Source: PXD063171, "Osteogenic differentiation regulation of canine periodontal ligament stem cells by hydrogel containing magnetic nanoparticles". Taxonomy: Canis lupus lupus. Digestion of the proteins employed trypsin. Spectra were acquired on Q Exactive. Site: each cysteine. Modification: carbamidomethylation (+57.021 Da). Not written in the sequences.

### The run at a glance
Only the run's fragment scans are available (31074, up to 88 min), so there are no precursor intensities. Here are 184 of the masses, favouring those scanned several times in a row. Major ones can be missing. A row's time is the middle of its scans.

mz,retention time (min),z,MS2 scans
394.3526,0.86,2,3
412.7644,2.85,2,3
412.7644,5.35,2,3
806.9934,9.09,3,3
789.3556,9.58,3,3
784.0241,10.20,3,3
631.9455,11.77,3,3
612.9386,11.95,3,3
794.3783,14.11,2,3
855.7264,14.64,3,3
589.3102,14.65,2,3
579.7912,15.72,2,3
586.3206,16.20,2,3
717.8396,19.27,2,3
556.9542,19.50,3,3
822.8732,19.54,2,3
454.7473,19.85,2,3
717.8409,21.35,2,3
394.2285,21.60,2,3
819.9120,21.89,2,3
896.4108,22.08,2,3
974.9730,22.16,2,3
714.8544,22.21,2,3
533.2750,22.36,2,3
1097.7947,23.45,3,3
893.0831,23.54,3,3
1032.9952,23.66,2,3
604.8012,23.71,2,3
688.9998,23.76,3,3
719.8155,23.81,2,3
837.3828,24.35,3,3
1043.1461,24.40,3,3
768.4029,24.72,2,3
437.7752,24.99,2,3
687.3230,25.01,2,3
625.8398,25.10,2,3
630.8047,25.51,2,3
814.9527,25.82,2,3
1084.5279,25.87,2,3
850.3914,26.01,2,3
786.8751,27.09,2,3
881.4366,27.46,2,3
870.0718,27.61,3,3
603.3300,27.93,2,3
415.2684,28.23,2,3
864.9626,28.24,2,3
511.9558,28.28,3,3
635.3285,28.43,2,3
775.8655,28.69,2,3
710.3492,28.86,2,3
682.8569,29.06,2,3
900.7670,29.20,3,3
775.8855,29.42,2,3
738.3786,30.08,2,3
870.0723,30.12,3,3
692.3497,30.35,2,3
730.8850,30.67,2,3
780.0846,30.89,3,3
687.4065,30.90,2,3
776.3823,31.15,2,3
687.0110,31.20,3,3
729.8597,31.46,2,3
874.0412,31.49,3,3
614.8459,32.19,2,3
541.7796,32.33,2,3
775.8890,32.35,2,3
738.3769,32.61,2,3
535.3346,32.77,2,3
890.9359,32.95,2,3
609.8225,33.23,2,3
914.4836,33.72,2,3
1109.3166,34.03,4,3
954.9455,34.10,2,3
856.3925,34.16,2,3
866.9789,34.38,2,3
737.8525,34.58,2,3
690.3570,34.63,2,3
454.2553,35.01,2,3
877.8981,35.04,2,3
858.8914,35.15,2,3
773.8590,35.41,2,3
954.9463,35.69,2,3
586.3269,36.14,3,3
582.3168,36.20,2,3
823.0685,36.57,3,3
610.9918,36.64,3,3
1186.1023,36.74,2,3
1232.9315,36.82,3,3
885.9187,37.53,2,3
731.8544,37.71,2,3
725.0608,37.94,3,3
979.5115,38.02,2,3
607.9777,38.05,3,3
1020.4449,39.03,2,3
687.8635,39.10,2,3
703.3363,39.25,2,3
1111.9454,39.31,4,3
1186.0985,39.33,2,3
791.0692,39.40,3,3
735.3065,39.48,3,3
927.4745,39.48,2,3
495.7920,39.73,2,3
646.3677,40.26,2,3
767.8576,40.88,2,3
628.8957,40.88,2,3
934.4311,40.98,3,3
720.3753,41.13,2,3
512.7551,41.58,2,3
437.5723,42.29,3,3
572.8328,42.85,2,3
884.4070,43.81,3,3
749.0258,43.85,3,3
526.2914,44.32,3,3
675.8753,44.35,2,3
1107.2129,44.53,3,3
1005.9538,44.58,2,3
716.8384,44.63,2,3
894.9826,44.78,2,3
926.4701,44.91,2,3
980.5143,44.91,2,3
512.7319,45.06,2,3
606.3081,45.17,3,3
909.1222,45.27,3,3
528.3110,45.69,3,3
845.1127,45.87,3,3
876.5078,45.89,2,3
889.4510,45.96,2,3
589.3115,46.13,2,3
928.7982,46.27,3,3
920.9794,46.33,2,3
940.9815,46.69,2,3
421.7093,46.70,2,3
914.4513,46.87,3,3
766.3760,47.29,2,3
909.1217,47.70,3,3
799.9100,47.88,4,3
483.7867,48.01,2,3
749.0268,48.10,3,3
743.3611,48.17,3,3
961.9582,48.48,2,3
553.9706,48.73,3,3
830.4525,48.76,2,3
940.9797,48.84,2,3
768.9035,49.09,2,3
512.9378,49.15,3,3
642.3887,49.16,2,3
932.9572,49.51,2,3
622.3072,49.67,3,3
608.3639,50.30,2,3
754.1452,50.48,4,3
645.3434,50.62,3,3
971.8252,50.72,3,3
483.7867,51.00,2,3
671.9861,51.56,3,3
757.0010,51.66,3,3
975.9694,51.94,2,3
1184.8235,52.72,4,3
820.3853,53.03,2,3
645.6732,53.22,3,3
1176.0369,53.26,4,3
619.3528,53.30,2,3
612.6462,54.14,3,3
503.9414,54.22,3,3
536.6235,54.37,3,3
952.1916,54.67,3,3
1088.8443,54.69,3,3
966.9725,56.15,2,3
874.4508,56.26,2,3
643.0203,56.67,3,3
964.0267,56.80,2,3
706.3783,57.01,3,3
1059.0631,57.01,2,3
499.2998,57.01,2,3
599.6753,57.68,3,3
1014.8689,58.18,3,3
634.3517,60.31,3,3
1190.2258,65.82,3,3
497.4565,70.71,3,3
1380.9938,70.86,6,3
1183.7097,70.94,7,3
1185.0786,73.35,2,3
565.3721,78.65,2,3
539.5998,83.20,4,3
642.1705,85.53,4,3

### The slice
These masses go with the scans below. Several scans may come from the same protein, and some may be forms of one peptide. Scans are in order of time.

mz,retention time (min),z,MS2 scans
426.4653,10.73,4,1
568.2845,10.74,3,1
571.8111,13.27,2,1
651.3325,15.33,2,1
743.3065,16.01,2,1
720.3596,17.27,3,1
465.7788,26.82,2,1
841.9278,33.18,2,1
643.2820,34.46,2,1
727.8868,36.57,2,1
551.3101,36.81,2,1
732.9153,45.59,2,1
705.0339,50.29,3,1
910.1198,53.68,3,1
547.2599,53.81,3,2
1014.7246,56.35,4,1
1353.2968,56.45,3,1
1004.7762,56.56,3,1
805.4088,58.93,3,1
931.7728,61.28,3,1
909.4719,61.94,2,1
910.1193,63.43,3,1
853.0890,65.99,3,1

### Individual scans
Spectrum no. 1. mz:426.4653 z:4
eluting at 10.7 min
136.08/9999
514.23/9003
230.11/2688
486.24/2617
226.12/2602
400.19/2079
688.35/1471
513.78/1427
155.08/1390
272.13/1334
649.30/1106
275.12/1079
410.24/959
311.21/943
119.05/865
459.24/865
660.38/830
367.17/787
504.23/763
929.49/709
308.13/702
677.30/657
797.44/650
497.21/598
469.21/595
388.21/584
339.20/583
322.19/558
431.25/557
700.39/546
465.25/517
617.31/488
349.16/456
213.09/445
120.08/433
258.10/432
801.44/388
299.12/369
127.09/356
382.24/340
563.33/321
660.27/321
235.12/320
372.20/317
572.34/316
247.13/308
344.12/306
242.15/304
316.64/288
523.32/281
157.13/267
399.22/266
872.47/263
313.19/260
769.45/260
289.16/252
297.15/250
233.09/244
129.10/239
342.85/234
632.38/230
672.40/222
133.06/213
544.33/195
Top hit: MTGARPCGAEQRRGR, 0.90
Source protein: Heparan-alpha-glucosaminide N-acetyltransferase catalytic domain-containing protein (A0A8C0P2K9)
Interpreted peaks:
y8	929.49
y8(2+)	465.25
y6	801.44
y7	872.47
b2	233.09
y5	672.40
y4	544.33

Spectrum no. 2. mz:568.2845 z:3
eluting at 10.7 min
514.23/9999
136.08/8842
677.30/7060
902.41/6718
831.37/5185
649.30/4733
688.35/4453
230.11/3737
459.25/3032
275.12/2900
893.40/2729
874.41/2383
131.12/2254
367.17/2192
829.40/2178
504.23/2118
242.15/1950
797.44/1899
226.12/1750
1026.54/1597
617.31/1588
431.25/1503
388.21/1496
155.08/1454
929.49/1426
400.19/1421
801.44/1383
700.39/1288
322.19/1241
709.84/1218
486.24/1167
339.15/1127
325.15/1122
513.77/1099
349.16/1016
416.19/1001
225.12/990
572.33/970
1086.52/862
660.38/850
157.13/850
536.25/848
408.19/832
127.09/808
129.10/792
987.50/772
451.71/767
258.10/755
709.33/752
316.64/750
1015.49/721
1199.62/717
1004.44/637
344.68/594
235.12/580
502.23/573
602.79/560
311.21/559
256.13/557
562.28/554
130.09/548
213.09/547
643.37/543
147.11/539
Top hit: MTGARPCGAEQRRGR, 0.60
Source protein: Heparan-alpha-glucosaminide N-acetyltransferase catalytic domain-containing protein (A0A8C0P2K9), if the peptide is right
Interpreted peaks:
b9	902.41
b8	831.37
b12-H2O(2+)	649.30
a9	874.41
b8(2+)	416.19
b9(2+)	451.71
p-H2O(3+)	562.28

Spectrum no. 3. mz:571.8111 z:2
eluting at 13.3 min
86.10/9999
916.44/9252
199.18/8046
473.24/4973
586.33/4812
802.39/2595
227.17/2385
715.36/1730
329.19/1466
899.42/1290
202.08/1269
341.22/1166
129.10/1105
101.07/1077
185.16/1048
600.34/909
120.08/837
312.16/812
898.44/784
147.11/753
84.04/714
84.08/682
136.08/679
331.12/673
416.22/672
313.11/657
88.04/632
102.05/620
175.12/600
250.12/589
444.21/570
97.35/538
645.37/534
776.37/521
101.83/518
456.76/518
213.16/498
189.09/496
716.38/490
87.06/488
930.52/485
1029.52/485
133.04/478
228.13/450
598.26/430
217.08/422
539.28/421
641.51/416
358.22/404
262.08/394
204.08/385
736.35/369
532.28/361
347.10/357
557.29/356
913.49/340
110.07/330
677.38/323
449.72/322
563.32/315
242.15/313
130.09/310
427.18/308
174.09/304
Top hit: LINSELGSPGR, 0.99
Source protein: Heparan-alpha-glucosaminide N-acetyltransferase catalytic domain-containing protein (A0A8C0P2K9)
Interpreted peaks:
immonium L/I	86.10
y9	916.44
a2	199.18
y5	473.24
y6	586.33
b2	227.17
y3	329.19
y9-NH3	899.42
internal NS	202.08
b3	341.22
y3-NH3	312.16
y9-H2O	898.44
immonium E-H2O	84.04
internal NSE	331.12
y4	416.22
internal NSE-H2O	313.11
immonium E	102.05
y1	175.12
internal INSE	444.21
internal SE-CO	189.09
immonium N	87.06
internal IN	228.13
internal SE	217.08
b5-H2O	539.28
b5	557.29
y9-H2O(2+)	449.72
internal NS-CO	174.09

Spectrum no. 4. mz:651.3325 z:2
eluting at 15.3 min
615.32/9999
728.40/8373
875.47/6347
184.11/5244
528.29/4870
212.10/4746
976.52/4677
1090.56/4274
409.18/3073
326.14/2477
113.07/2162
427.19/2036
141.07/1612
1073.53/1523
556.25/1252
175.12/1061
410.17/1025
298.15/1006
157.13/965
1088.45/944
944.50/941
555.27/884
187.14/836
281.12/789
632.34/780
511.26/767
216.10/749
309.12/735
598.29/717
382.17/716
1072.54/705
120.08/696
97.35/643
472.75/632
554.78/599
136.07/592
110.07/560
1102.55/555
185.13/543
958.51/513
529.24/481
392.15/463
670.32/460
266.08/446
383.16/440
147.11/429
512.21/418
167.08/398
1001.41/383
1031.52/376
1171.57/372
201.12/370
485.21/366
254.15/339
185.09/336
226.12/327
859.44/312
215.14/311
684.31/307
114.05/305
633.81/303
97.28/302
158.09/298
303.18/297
Top hit: [Delta:H(2)C(2)]-NANTFISPQQR, 0.85
Source protein: Matrix Gla protein (MGP, A0A8P0TPG3)
Interpreted peaks:
y5	615.32
y6	728.40
y7	875.47
a2	184.11
y4	528.29
b2	212.10
y8	976.52
y9	1090.56
b4-H2O	409.18
b3	326.14
a1	113.07
b4	427.19
b1	141.07
y9-NH3	1073.53
b5-H2O	556.25
y1	175.12
b4-NH3	410.17
a3	298.15
y4-NH3	511.26
internal NT	216.10
b3-NH3	309.12
y5-NH3	598.29
y9-H2O	1072.54
immonium F	120.08
y8-H2O	958.51
b6-NH3	670.32
internal SP-H2O	167.08
internal IS	201.12
internal SP	185.09
internal PQ	226.12
y1-NH3	158.09
y2	303.18

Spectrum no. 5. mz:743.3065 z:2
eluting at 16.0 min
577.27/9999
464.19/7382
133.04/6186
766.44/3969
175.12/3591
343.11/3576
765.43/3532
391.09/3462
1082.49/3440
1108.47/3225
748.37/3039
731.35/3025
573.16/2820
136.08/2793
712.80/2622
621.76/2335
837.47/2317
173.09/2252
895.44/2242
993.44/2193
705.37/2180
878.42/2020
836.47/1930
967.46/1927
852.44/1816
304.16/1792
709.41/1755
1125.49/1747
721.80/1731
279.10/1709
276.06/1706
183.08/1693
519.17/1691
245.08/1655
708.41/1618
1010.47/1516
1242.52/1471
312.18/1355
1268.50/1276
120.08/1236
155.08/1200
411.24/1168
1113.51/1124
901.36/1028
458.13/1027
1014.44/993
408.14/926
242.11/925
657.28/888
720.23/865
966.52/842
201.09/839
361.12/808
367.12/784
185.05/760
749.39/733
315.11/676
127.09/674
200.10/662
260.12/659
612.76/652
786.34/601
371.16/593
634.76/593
Top hit: EACDDFK[Carbamyl]LCER, 0.90
Source protein: Matrix Gla protein (MGP, A0A8P0TPG3)
Interpreted peaks:
y4	577.27
y3	464.19
immonium C(cam)	133.04
y1	175.12
b3-H2O	343.11
internal CDD	391.09
y8-NH3	1108.47
y5	748.37
y5-NH3	731.35
b5-H2O	573.16
a2	173.09
y6	895.44
y7-NH3	993.44
y6-NH3	878.42
y2	304.16
y8	1125.49
internal CD	276.06
b2-H2O	183.08
y7	1010.47
y9-NH3	1268.50
immonium F	120.08
b4-H2O	458.13
b6-H2O	720.23
b2	201.09
b3	361.12
y9-NH3(2+)	634.76

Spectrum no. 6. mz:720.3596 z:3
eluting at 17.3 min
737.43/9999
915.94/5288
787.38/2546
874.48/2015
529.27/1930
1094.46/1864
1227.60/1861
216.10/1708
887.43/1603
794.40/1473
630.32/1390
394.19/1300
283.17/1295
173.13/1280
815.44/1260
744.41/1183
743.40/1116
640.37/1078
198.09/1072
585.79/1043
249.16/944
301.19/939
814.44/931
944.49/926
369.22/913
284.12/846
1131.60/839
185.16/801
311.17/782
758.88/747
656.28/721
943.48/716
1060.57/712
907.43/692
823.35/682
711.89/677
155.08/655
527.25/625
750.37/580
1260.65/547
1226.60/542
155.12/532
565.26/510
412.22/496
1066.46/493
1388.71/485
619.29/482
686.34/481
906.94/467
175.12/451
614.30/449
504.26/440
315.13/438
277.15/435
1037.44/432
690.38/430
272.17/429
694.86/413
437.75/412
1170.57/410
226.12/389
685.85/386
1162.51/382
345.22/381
Top hit: AGSIGGEAQQEAWHPPSALPR, 0.99
Source protein: Heparan-alpha-glucosaminide N-acetyltransferase catalytic domain-containing protein (A0A8C0P2K9)
Interpreted peaks:
y7	737.43
y17(2+)	915.94
y8	874.48
b3	216.10
y16(2+)	887.43
y14(2+)	794.40
y6	640.37
b3-H2O	198.09
y7(2+)	369.22
y10	1131.60
b4-H2O	311.17
y13(2+)	758.88
y9	1060.57
y17-NH3(2+)	907.43
y13-NH3(2+)	750.37
y11	1260.65
y12	1388.71
y12-NH3(2+)	686.34
y17-H2O(2+)	906.94
y1	175.12
internal GGEA	315.13
y2	272.17
y12(2+)	694.86
y8(2+)	437.75
y12-H2O(2+)	685.85

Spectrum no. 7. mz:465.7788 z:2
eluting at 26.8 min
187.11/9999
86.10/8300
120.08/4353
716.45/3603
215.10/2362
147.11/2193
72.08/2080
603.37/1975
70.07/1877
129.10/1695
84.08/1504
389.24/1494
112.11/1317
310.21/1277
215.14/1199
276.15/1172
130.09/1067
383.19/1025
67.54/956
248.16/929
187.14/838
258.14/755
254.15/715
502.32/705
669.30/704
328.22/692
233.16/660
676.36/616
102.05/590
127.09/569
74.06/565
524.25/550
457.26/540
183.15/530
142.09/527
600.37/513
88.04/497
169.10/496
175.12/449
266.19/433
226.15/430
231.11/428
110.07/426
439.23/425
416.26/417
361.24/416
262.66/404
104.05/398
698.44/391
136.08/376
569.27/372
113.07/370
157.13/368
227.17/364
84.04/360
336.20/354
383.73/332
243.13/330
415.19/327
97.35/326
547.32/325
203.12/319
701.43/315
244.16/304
Top hit: VDILTELK, 0.40; VDILTLEK, 0.05
Source protein: F-box only protein 43 (A0A8C0SVW4), if the peptide is right
Interpreted peaks (top candidate):
a2	187.11
immonium L/I	86.10
y6	716.45
b2	215.10
y1	147.11
immonium V	72.08
y5	603.37
y1-H2O	129.10
immonium K-NH3	84.08
y3	389.24
internal ILT-H2O	310.21
internal LT	215.14
y1-NH3	130.09
internal LT-CO	187.14
internal ILT	328.22
immonium E	102.05
immonium T	74.06
p-NH3(2+)	457.26
immonium D	88.04
y6-H2O	698.44
internal IL	227.17
immonium E-H2O	84.04
internal EL	243.13

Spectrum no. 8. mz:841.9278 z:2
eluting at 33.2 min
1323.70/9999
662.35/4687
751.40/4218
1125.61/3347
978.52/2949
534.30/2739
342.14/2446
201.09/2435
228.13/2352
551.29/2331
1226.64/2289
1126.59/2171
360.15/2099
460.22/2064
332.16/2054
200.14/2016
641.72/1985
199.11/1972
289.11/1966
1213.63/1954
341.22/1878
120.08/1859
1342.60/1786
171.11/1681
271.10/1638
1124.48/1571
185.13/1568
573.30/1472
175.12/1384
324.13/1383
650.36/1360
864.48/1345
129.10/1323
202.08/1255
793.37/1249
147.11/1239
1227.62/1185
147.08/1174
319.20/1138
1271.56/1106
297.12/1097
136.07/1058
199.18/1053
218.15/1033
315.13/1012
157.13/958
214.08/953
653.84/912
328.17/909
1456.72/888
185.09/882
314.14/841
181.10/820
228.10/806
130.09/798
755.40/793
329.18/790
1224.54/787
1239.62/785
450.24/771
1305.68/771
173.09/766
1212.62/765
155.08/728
Top hit: SSGGAPTFNITVTMTAK, 0.99
Source protein: Profilin (PFN1, A0A8C0PGH0)
Interpreted peaks:
y12	1323.70
y12(2+)	662.35
y7	751.40
y9	978.52
b5-H2O	342.14
internal NI	228.13
y5	551.29
y11	1226.64
b5	360.15
internal PTFN	460.22
a5	332.16
y2-H2O	200.14
internal PT	199.11
b4	289.11
immonium F	120.08
internal PT-CO	171.11
b4-H2O	271.10
y6	650.36
y8	864.48
y1-H2O	129.10
internal SGG	202.08
y1	147.11
a2	147.08
y3	319.20
y2	218.15
b3-H2O	214.08
y12-NH3(2+)	653.84
internal PT-H2O	181.10
y1-NH3	130.09
internal NIT	329.18
y4	450.24
y12-H2O	1305.68
internal TA	173.09
internal TA-H2O	155.08

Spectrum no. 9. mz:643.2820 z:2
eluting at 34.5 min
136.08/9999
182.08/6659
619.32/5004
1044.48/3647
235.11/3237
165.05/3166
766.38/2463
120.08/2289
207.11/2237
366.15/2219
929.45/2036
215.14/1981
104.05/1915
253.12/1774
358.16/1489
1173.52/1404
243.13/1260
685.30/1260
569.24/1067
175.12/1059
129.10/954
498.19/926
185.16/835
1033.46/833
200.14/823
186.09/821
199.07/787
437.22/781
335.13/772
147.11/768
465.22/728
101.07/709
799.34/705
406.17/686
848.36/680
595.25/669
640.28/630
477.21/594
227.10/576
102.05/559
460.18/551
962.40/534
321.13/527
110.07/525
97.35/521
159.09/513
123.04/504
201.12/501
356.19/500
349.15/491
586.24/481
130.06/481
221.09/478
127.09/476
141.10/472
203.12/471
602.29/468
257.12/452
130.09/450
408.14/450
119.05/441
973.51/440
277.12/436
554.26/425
Top hit: YAMVYGYNAAY, 0.99
Source protein: Matrix Gla protein (MGP, A0A8P0TPG3)
Interpreted peaks:
immonium Y	136.08
y1	182.08
b2	235.11
a2	207.11
b3	366.15
immonium M	104.05
y2	253.12
b6	685.30
internal YGYN	498.19
b9	1033.46
a4	437.22
internal GYN	335.13
b4	465.22
internal GYNA	406.17
b7	848.36
b8	962.40
internal YNA	349.15
internal NAA	257.12

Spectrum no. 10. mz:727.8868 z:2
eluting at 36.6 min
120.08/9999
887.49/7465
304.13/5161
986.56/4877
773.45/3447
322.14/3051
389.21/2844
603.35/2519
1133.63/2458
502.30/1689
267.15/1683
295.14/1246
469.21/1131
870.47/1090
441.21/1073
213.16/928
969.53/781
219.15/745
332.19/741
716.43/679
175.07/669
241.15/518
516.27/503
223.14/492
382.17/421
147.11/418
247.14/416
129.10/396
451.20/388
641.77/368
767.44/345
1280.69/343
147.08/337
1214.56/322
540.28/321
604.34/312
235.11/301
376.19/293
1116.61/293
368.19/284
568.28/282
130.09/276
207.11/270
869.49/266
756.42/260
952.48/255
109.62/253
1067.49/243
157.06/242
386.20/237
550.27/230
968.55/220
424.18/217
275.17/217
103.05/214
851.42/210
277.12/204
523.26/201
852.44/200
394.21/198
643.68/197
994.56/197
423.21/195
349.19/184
Top hit: SSFFVNGLTLGGQK, 0.99
Source protein: Profilin (PFN1, A0A8C0PGH0)
Interpreted peaks:
immonium F	120.08
y9	887.49
b3-H2O	304.13
y10	986.56
y8	773.45
b3	322.14
y4	389.21
y6	603.35
y11	1133.63
y5	502.30
internal FF-CO	267.15
internal FF	295.14
b4	469.21
y9-NH3	870.47
a4	441.21
y10-NH3	969.53
internal FV-CO	219.15
y3	332.19
y7	716.43
b2	175.07
internal SFF	382.17
y1	147.11
internal FV	247.14
y1-H2O	129.10
b4-H2O	451.20
y12	1280.69
a2	147.08
a5	540.28
internal SF	235.11
y11-NH3	1116.61
b5	568.28
y1-NH3	130.09
internal SF-CO	207.11
y9-H2O	869.49
y8-NH3	756.42
b2-H2O	157.06
internal NGLT	386.20
b5-H2O	550.27
y10-H2O	968.55
y2	275.17
internal FFV	394.21

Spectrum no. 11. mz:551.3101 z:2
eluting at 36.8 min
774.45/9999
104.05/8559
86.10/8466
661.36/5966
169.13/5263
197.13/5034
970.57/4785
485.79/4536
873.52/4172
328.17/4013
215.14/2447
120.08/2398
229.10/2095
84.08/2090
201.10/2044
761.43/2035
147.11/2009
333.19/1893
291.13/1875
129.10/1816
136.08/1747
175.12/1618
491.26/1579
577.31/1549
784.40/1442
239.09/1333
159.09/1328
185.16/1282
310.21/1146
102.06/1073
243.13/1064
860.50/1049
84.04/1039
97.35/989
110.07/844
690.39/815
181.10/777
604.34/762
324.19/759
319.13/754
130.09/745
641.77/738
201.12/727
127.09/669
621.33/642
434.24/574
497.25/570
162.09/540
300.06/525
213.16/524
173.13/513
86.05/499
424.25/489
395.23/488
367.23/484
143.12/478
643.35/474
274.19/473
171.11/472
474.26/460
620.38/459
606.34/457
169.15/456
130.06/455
Top hit: MPVLGLGTWK, 0.99
Source protein: Aldo-keto reductase family 1 member B1 (A0A8C0QGG0)
Interpreted peaks:
y7	774.45
immonium M	104.05
immonium L/I	86.10
y6	661.36
internal PV-CO	169.13
internal PV	197.13
y9	970.57
y9(2+)	485.79
y8	873.52
b3	328.17
b2	229.10
immonium K-NH3	84.08
a2	201.10
y1	147.11
y2	333.19
y1-H2O	129.10
y4	491.26
immonium W	159.09
internal VL-CO	185.16
internal PVL	310.21
y5	604.34
y1-NH3	130.09
y3	434.24
internal VL	213.16
internal PVLG	367.23
internal LG-CO	143.12
internal LG	171.11

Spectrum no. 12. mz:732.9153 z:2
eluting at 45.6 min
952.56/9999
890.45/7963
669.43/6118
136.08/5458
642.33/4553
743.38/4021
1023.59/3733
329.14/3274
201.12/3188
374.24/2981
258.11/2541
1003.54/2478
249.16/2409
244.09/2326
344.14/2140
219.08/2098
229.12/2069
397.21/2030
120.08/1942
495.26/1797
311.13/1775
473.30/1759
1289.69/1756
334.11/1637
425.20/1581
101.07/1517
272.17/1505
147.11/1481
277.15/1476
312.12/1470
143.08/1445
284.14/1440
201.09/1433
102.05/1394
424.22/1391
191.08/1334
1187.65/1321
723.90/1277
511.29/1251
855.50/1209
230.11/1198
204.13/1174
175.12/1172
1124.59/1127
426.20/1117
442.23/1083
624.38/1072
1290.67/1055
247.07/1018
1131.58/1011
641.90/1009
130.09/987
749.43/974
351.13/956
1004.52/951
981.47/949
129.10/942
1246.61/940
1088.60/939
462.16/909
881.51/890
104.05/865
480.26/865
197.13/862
Top hit: QEALAPWPVVGLGK, 0.99
Source protein: Transmembrane protein 245 (A0A8C0S221)
Interpreted peaks:
y9	952.56
y7	669.43
y10	1023.59
b3	329.14
y4	374.24
b2	258.11
b5-H2O	495.26
b3-H2O	311.13
y5	473.30
b4-NH3	425.20
a1	101.07
y1	147.11
b3-NH3	312.12
immonium E	102.05
b4-H2O	424.22
p-H2O(2+)	723.90
y8	855.50
a2	230.11
y2	204.13
b4	442.23
b11-NH3	1131.58
y1-NH3	130.09
y1-H2O	129.10
internal PWPV	480.26

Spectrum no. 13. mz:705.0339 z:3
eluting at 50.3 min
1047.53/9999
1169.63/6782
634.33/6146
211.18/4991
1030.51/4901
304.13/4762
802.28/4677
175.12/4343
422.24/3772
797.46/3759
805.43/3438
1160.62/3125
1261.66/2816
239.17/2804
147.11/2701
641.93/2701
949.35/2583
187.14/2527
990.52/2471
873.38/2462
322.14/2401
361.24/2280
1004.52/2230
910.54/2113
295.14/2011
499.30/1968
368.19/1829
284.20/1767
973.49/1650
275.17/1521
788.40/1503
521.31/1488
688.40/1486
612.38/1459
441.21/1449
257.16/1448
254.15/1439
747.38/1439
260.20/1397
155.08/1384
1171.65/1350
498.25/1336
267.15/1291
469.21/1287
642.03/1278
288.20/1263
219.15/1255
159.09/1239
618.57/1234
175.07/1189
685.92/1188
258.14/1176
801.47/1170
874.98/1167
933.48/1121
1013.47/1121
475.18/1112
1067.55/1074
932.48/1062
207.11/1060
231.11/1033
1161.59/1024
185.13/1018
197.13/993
Against scan 10, the neutral mass is about 658.32 Da heavier. Shared peaks include scan 10's b2, b3 and b4. Shifted by that mass: scan 10's y1 to 805.43 (y6 here), y3 to 990.52 (y8 here), y4 to 1047.53 (y9 here), y5 to 1160.62 (y10 here), y6 to 1261.66 (y11 here).
Top hit: SSFFVNGLTLGGQK[Carbamyl]CSVIR, 0.90
Source protein: Profilin (PFN1, A0A8C0PGH0)
Interpreted peaks:
y9	1047.53
y5	634.33
y9-NH3	1030.51
b3-H2O	304.13
y1	175.12
y6	805.43
y10	1160.62
y11	1261.66
y8	990.52
b3	322.14
y18-H2O(2+)	1004.52
y8-NH3	973.49
y6-NH3	788.40
a4	441.21
b4	469.21
y2	288.20
b2	175.07

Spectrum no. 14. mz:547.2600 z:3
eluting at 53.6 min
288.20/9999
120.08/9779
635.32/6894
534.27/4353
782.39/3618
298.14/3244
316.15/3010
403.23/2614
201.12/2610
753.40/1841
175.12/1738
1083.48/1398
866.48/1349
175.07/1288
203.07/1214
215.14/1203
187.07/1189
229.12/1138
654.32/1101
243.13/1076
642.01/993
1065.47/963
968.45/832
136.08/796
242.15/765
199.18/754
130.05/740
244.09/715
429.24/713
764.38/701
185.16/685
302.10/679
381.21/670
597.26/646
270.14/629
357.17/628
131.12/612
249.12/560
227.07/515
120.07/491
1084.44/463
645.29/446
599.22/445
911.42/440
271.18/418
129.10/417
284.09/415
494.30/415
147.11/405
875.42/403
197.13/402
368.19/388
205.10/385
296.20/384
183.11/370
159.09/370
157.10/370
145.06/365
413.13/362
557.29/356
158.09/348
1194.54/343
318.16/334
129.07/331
Top hit: DSLLQDGEFTMDLR, 0.99
Source protein: Profilin (PFN1, A0A8C0PGH0)
Interpreted peaks:
y2	288.20
immonium F	120.08
y5	635.32
y4	534.27
y6	782.39
b3-H2O	298.14
b3	316.15
y3	403.23
internal SL	201.12
y1	175.12
y9	1083.48
a2	175.07
b2	203.07
internal GE	187.07
internal DL	229.12
y9-H2O	1065.47
y8	968.45
internal LQ	242.15
internal QD	244.09
b4	429.24
y6-H2O	764.38
internal DGE	302.10
y10-H2O(2+)	597.26
internal LQD	357.17
internal FT	249.12
y7	911.42
y2-NH3	271.18
internal DGE-H2O	284.09
internal SL-H2O	183.11
b5	557.29
y1-NH3	158.09
y5(2+)	318.16

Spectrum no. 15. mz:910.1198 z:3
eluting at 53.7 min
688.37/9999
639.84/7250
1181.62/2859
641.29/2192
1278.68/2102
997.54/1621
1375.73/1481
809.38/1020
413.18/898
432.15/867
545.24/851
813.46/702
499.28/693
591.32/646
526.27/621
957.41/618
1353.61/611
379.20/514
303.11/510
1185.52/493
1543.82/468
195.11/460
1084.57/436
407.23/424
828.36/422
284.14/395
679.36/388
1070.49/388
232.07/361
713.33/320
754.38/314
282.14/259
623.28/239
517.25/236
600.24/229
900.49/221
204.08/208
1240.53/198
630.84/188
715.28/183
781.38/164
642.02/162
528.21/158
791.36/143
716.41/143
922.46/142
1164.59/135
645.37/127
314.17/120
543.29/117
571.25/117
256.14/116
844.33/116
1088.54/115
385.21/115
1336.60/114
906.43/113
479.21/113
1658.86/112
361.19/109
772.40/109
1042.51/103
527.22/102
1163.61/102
Top hit: CAAELPWELDPAPPPSPSPASGAAALR, 0.99
Source protein: procollagen-proline 3-dioxygenase (A0A8C0YS35)
Interpreted peaks:
y15(2+)	688.37
y14(2+)	639.84
y13	1181.62
internal PWELD	641.29
y14	1278.68
y11	997.54
y15	1375.73
internal PWE	413.18
b4	432.15
b5	545.24
y9	813.46
y11(2+)	499.28
y13(2+)	591.32
internal ELPW	526.27
b8	957.41
b12	1353.61
internal PPPS	379.20
b3	303.11
b10	1185.52
y17	1543.82
internal PP	195.11
y12	1084.57
y9(2+)	407.23
b7	828.36
internal PW	284.14
y15-H2O(2+)	679.36
b9	1070.49
b2	232.07
internal PPS	282.14
a5	517.25
y10	900.49
a2	204.08
y14-H2O(2+)	630.84
y8	716.41
y13-NH3	1164.59
y7	645.37
internal AEL	314.17
internal PW-CO	256.14
internal AAEL	385.21
a9	1042.51
y13-H2O	1163.61

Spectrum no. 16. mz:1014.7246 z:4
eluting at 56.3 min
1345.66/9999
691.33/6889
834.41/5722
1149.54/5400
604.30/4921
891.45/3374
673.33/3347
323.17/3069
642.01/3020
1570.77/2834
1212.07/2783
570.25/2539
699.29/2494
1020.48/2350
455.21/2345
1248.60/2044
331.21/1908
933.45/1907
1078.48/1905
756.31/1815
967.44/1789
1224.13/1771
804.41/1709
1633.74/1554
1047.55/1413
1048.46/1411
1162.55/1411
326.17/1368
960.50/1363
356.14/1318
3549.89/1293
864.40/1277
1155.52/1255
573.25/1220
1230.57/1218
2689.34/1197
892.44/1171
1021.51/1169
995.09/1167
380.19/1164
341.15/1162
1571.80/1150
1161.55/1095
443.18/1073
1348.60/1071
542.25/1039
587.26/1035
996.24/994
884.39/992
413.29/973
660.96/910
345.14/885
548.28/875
Top hit: MLFSPEEVDLSQEQPQDTQEGPPQPVEESLSGSEVGR, 0.90
Source protein: procollagen-proline 3-dioxygenase (A0A8C0YS35)
Interpreted peaks:
y13	1345.66
y7	691.33
y16(2+)	834.41
y11	1149.54
y6	604.30
y9	891.45
y13(2+)	673.33
internal PPQ	323.17
y15	1570.77
y23(2+)	1212.07
internal PQDTQE	699.29
y10	1020.48
internal PEEV	455.21
y3	331.21
b8	933.45
y8	804.41
b14	1633.74
b9	1048.46
b10 13C	1162.55
internal PVE	326.17
internal PEE	356.14
b11-H2O	1230.57
internal GPPQ	380.19
internal PQD	341.15
b10	1161.55
internal PVEES	542.25
internal SQE	345.14

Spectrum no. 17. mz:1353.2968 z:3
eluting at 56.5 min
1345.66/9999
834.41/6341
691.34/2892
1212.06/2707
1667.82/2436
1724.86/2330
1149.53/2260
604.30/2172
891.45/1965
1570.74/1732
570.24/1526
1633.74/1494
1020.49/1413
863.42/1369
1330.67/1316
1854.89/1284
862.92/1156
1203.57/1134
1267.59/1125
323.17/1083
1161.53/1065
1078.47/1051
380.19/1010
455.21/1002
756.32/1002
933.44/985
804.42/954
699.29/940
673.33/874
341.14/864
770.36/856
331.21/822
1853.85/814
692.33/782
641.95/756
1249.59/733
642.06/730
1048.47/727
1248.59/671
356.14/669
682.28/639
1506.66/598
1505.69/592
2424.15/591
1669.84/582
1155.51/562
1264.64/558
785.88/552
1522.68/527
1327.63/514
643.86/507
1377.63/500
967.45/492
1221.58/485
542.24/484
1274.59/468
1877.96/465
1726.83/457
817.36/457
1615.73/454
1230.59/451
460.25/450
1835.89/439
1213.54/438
Top hit: MLFSPEEVDLSQEQPQDTQEGPPQPVEESLSGSEVGR as its M+2 isotope, 0.99
Source protein: procollagen-proline 3-dioxygenase (A0A8C0YS35)
Interpreted peaks:
y13	1345.66
y16(2+)	834.41
y7	691.34
y23(2+)	1212.06
y16	1667.82
y17	1724.86
y11	1149.53
y6	604.30
y9	891.45
y15	1570.74
internal PEEVD	570.24
b14	1633.74
y10	1020.49
y17(2+) 13C	863.42
y17(2+)	862.92
y23-NH3(2+)	1203.57
y24-NH3(2+)	1267.59
internal PPQ	323.17
b10	1161.53
internal GPPQ	380.19
internal PEEV	455.21
b8	933.44
y8	804.42
internal PQDTQE	699.29
y13(2+)	673.33
internal PQD	341.14
y3	331.21
b11 13C	1249.59
b9	1048.47
b11	1248.59
internal PEE	356.14
b13	1505.69
y15(2+)	785.88
y13-H2O	1327.63
internal PVEES	542.24
b14-H2O	1615.73
b11-H2O	1230.59
y4	460.25
y18-H2O	1835.89

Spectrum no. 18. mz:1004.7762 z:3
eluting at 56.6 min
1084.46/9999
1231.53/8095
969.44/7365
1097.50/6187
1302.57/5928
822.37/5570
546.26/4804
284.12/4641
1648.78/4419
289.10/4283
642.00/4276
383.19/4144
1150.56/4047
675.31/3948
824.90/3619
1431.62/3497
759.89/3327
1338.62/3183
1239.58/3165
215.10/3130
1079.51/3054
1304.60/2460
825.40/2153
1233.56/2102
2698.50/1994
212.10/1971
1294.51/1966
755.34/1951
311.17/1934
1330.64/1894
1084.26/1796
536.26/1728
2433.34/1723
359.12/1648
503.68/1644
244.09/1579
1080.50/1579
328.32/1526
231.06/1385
Top hit: DVSVLDAHNQAQDDAEAFDFFEQQDR as its M+2 isotope, 0.90
Source protein: HCLS1 binding protein 3 (A0A8C0SM75)
Interpreted peaks:
y8	1084.46
y9	1231.53
y7	969.44
y10	1302.57
y6	822.37
y4	546.26
b3-H2O	284.12
b4-H2O	383.19
b11	1150.56
y5	675.31
y11	1431.62
b2	215.10
b10	1079.51
internal QD	244.09
internal DD	231.06

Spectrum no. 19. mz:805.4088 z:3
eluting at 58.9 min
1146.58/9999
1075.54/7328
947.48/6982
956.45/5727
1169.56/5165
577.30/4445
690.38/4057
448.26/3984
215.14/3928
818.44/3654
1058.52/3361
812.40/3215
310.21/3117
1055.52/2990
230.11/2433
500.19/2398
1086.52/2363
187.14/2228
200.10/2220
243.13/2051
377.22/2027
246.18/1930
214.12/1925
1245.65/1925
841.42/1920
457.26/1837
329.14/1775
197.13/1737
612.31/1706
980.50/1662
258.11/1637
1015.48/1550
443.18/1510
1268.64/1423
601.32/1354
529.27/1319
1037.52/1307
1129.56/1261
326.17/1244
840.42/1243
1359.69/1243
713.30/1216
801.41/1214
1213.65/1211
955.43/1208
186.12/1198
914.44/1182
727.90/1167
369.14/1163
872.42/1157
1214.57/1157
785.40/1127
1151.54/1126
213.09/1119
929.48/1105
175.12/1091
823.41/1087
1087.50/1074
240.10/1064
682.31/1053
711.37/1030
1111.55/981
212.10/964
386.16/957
Top hit: ITLEGPTEDVNVAQEQIEAMVK, 0.99
Source protein: Vigilin (HDLBP, A0A8C0Z688)
Interpreted peaks:
y10	1146.58
y9	1075.54
y8	947.48
b9	956.45
b11	1169.56
y5	577.30
y6	690.38
y4	448.26
b2	215.14
y7	818.44
y9-NH3	1058.52
b3-H2O	310.21
b10	1055.52
internal QE-CO	230.11
a2	187.14
internal AQ	200.10
internal LE	243.13
y3	377.22
y2	246.18
internal VN	214.12
y11	1245.65
b4	457.26
internal DVN	329.14
b2-H2O	197.13
internal QE	258.11
internal PTED	443.18
b12	1268.64
y9-H2O(2+)	529.27
b10-H2O	1037.52
y12	1359.69
y7-NH3	801.41
internal VN-CO	186.12
b11-H2O	1151.54
y8-H2O	929.48
internal QE-H2O	240.10
internal QEQ	386.16

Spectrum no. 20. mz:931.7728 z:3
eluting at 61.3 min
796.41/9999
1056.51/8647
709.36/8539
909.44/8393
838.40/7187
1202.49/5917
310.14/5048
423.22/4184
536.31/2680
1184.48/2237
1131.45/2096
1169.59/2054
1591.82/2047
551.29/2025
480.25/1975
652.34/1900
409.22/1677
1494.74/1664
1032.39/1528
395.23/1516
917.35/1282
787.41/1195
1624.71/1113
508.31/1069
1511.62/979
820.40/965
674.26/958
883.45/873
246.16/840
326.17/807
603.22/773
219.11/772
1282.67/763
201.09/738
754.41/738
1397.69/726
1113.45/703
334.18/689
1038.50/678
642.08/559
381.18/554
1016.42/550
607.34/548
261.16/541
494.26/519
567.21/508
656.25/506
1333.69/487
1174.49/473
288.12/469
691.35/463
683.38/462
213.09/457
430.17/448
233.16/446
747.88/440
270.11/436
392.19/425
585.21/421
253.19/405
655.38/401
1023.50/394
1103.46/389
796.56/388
Top hit: AEGESEAGWDVAPPDLLFAEGTAAYAR, 0.99
Source protein: procollagen-proline 3-dioxygenase (A0A8C0YS35)
Interpreted peaks:
y15(2+)	796.41
y10	1056.51
y7	709.36
y9	909.44
y8	838.40
b12	1202.49
internal PPD	310.14
internal PPDL	423.22
internal PPDLL	536.31
b12-H2O	1184.48
b11	1131.45
y11	1169.59
y15	1591.82
y5	551.29
y4	480.25
y6	652.34
y3	409.22
y14	1494.74
b10	1032.39
b9	917.35
b16	1624.71
b15	1511.62
y8-H2O	820.40
b7	674.26
y2	246.16
internal PDL	326.17
b6	603.22
internal FA	219.11
y12	1282.67
b2	201.09
y13	1397.69
b11-H2O	1113.45
y10-H2O	1038.50
internal APPD	381.18
internal LF	261.16
b7-H2O	656.25
a12	1174.49
internal SEA	288.12
y7-H2O	691.35
internal PPDLLF	683.38
internal PD	213.09
internal AGWD	430.17
internal LF-CO	233.16
y14(2+)	747.88
internal SEA-H2O	270.11
y3-NH3	392.19
b6-H2O	585.21
y19-NH3(2+)	1023.50
a11	1103.46

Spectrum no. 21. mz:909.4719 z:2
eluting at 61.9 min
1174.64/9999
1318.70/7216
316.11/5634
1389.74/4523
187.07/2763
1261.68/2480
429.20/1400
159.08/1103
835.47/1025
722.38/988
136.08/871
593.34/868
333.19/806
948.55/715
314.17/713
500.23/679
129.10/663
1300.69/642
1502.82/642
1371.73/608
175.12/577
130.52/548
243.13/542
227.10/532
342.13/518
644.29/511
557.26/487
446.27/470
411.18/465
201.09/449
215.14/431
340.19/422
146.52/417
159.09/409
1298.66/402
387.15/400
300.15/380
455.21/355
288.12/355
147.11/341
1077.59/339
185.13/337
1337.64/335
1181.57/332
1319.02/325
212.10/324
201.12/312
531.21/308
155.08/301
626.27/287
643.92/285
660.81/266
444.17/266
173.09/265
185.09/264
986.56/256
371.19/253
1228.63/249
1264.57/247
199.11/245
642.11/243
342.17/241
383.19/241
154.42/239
Top hit: DAELAGSPELLEFLGTR, 0.99
Source protein: HCLS1 binding protein 3 (A0A8C0SM75)
Interpreted peaks:
y10	1174.64
y12	1318.70
b3	316.11
y13	1389.74
b2	187.07
y11	1261.68
b4	429.20
a2	159.08
y7	835.47
y6	722.38
y5	593.34
y3	333.19
y8	948.55
internal AEL	314.17
b5	500.23
y12-H2O	1300.69
y14	1502.82
y13-H2O	1371.73
y1	175.12
internal EL	243.13
internal PE	227.10
b7	644.29
b6	557.26
y4	446.27
b4-H2O	411.18
internal AE	201.09
internal EL-CO	215.14
internal PEL	340.19
a3	288.12
y9	1077.59
internal LA	185.13
b7-H2O	626.27
internal AE-CO	173.09
internal SP	185.09
internal ELAG	371.19
internal PE-CO	199.11

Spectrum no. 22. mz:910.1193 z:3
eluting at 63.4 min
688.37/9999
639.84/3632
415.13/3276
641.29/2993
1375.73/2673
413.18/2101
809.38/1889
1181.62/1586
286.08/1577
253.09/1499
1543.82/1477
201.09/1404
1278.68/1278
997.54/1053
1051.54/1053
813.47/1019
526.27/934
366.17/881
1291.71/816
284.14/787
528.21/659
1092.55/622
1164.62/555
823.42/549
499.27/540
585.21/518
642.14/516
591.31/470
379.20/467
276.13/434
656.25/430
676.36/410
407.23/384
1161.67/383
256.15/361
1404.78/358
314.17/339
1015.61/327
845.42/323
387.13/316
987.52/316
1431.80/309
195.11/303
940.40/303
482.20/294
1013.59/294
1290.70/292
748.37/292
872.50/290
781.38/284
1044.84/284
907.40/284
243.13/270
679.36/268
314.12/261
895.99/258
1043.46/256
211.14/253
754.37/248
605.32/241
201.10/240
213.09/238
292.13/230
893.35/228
The same precursor as scan 15, but 10 min later. Recurring here: that scan's y11(2+), y13, y13(2+), y14, y14(2+), y15, y15(2+) and y17.
Top hit: CAAELPWELDPAPPPSPSPASGAAALR, 0.90
Source protein: procollagen-proline 3-dioxygenase (A0A8C0YS35)
Interpreted peaks:
y15(2+)	688.37
y14(2+)	639.84
internal PWELD	641.29
y15	1375.73
internal PWE	413.18
y13	1181.62
y17	1543.82
internal AE	201.09
y14	1278.68
y11	997.54
y9	813.47
internal ELPW	526.27
internal PW	284.14
y22(2+)	1092.55
y11(2+)	499.27
y13(2+)	591.31
internal PPPS	379.20
y9(2+)	407.23
internal PW-CO	256.15
internal AEL	314.17
internal PP	195.11
internal EL	243.13
y15-H2O(2+)	679.36
internal LP	211.14
internal DP	213.09

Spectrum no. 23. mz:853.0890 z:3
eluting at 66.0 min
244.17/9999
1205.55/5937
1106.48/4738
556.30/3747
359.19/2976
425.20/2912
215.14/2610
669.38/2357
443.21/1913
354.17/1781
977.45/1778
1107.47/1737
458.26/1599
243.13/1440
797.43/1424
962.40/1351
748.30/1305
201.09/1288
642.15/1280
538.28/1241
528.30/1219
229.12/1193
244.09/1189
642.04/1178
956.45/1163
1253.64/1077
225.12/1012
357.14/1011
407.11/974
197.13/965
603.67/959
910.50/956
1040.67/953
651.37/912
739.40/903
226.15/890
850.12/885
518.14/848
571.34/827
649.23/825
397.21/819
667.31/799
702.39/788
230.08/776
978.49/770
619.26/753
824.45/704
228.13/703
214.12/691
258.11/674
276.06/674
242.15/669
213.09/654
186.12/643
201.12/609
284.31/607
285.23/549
Top hit: ELEALIQNLDNVVEDCMLVDPK, 0.99
Source protein: Vigilin (HDLBP, A0A8C0Z688)
Interpreted peaks:
y2	244.17
y10	1205.55
y9	1106.48
b5	556.30
y3	359.19
b4-H2O	425.20
a2	215.14
b6	669.38
b4	443.21
b3-H2O	354.17
y8	977.45
y4	458.26
b2	243.13
internal EA	201.09
b5-H2O	538.28
a5	528.30
internal LD	229.12
b11	1253.64
b2-H2O	225.12
internal DCM	407.11
b6-H2O	651.37
y2-H2O	226.15
y5	571.34
y6	702.39
internal DN	230.08
internal NL	228.13
internal NV	214.12
internal DC	276.06
internal IQ	242.15
internal DP	213.09
internal NV-CO	186.12
internal LD-CO	201.12

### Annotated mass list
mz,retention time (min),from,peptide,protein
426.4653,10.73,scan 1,MTGARPCGAEQRRGR,Heparan-alpha-glucosaminide N-acetyltransferase catalytic domain-containing protein (A0A8C0P2K9)
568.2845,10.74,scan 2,MTGARPCGAEQRRGR (uncertain),"Heparan-alpha-glucosaminide N-acetyltransferase catalytic domain-containing protein (A0A8C0P2K9), if the peptide is right"
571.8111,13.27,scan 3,LINSELGSPGR,Heparan-alpha-glucosaminide N-acetyltransferase catalytic domain-containing protein (A0A8C0P2K9)
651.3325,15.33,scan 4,[Delta:H(2)C(2)]-NANTFISPQQR,MGP
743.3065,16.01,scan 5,EACDDFK[Carbamyl]LCER,MGP
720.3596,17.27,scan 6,AGSIGGEAQQEAWHPPSALPR,Heparan-alpha-glucosaminide N-acetyltransferase catalytic domain-containing protein (A0A8C0P2K9)
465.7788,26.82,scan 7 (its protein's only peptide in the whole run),VDILTELK (only a guess),"F-box only protein 43 (A0A8C0SVW4), if the peptide is right (rests on one peptide)"
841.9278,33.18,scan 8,SSGGAPTFNITVTMTAK,PFN1
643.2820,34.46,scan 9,YAMVYGYNAAY,MGP
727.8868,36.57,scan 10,SSFFVNGLTLGGQK,PFN1
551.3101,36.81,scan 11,MPVLGLGTWK,Aldo-keto reductase family 1 member B1 (A0A8C0QGG0)
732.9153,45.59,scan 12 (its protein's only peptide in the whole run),QEALAPWPVVGLGK,Transmembrane protein 245 (A0A8C0S221) (rests on one peptide)
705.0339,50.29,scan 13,SSFFVNGLTLGGQK[Carbamyl]CSVIR,PFN1
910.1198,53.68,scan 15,CAAELPWELDPAPPPSPSPASGAAALR,procollagen-proline 3-dioxygenase (A0A8C0YS35)
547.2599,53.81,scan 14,DSLLQDGEFTMDLR,PFN1
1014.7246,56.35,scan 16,MLFSPEEVDLSQEQPQDTQEGPPQPVEESLSGSEVGR,procollagen-proline 3-dioxygenase (A0A8C0YS35)
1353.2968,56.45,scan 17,MLFSPEEVDLSQEQPQDTQEGPPQPVEESLSGSEVGR as its M+2 isotope,procollagen-proline 3-dioxygenase (A0A8C0YS35)
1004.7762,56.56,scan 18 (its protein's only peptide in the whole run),DVSVLDAHNQAQDDAEAFDFFEQQDR as its M+2 isotope,HCLS1 binding protein 3 (A0A8C0SM75) (rests on one peptide)
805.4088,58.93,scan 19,ITLEGPTEDVNVAQEQIEAMVK,HDLBP
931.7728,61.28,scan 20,AEGESEAGWDVAPPDLLFAEGTAAYAR,procollagen-proline 3-dioxygenase (A0A8C0YS35)
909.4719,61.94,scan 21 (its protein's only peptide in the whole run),DAELAGSPELLEFLGTR,HCLS1 binding protein 3 (A0A8C0SM75) (rests on one peptide)
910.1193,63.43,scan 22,CAAELPWELDPAPPPSPSPASGAAALR,procollagen-proline 3-dioxygenase (A0A8C0YS35)
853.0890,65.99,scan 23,ELEALIQNLDNVVEDCMLVDPK,HDLBP

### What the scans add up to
- Scans 1, 3 and 6: 3 peptides of Heparan-alpha-glucosaminide N-acetyltransferase catalytic domain-containing protein (A0A8C0P2K9). These scans cover residues 1-15 and 250-281 of its 677 residues. Scan 2 may belong here too.
- Scans 4, 5 and 9: 3 peptides of Matrix Gla protein (MGP, A0A8P0TPG3). These scans cover residues 66-76 and 98-119 of its 130 residues.
- Scans 8, 10, 13 and 14: 4 peptides of Profilin (PFN1, A0A8C0PGH0). These scans cover residues 57-89 and 92-108 of its 140 residues.
- Scans 15, 16, 17, 20 and 22: 3 peptides of procollagen-proline 3-dioxygenase (A0A8C0YS35). These scans cover residues 79-105, 136-162 and 753-789 of its 793 residues.
- Scans 18 and 21: 2 peptides of HCLS1 binding protein 3 (A0A8C0SM75). These scans cover residues 215-231 and 242-267 of its 478 residues.
- Scans 19 and 23: 2 peptides of Vigilin (HDLBP, A0A8C0Z688). These scans cover residues 375-396 and 756-777 of its 1235 residues.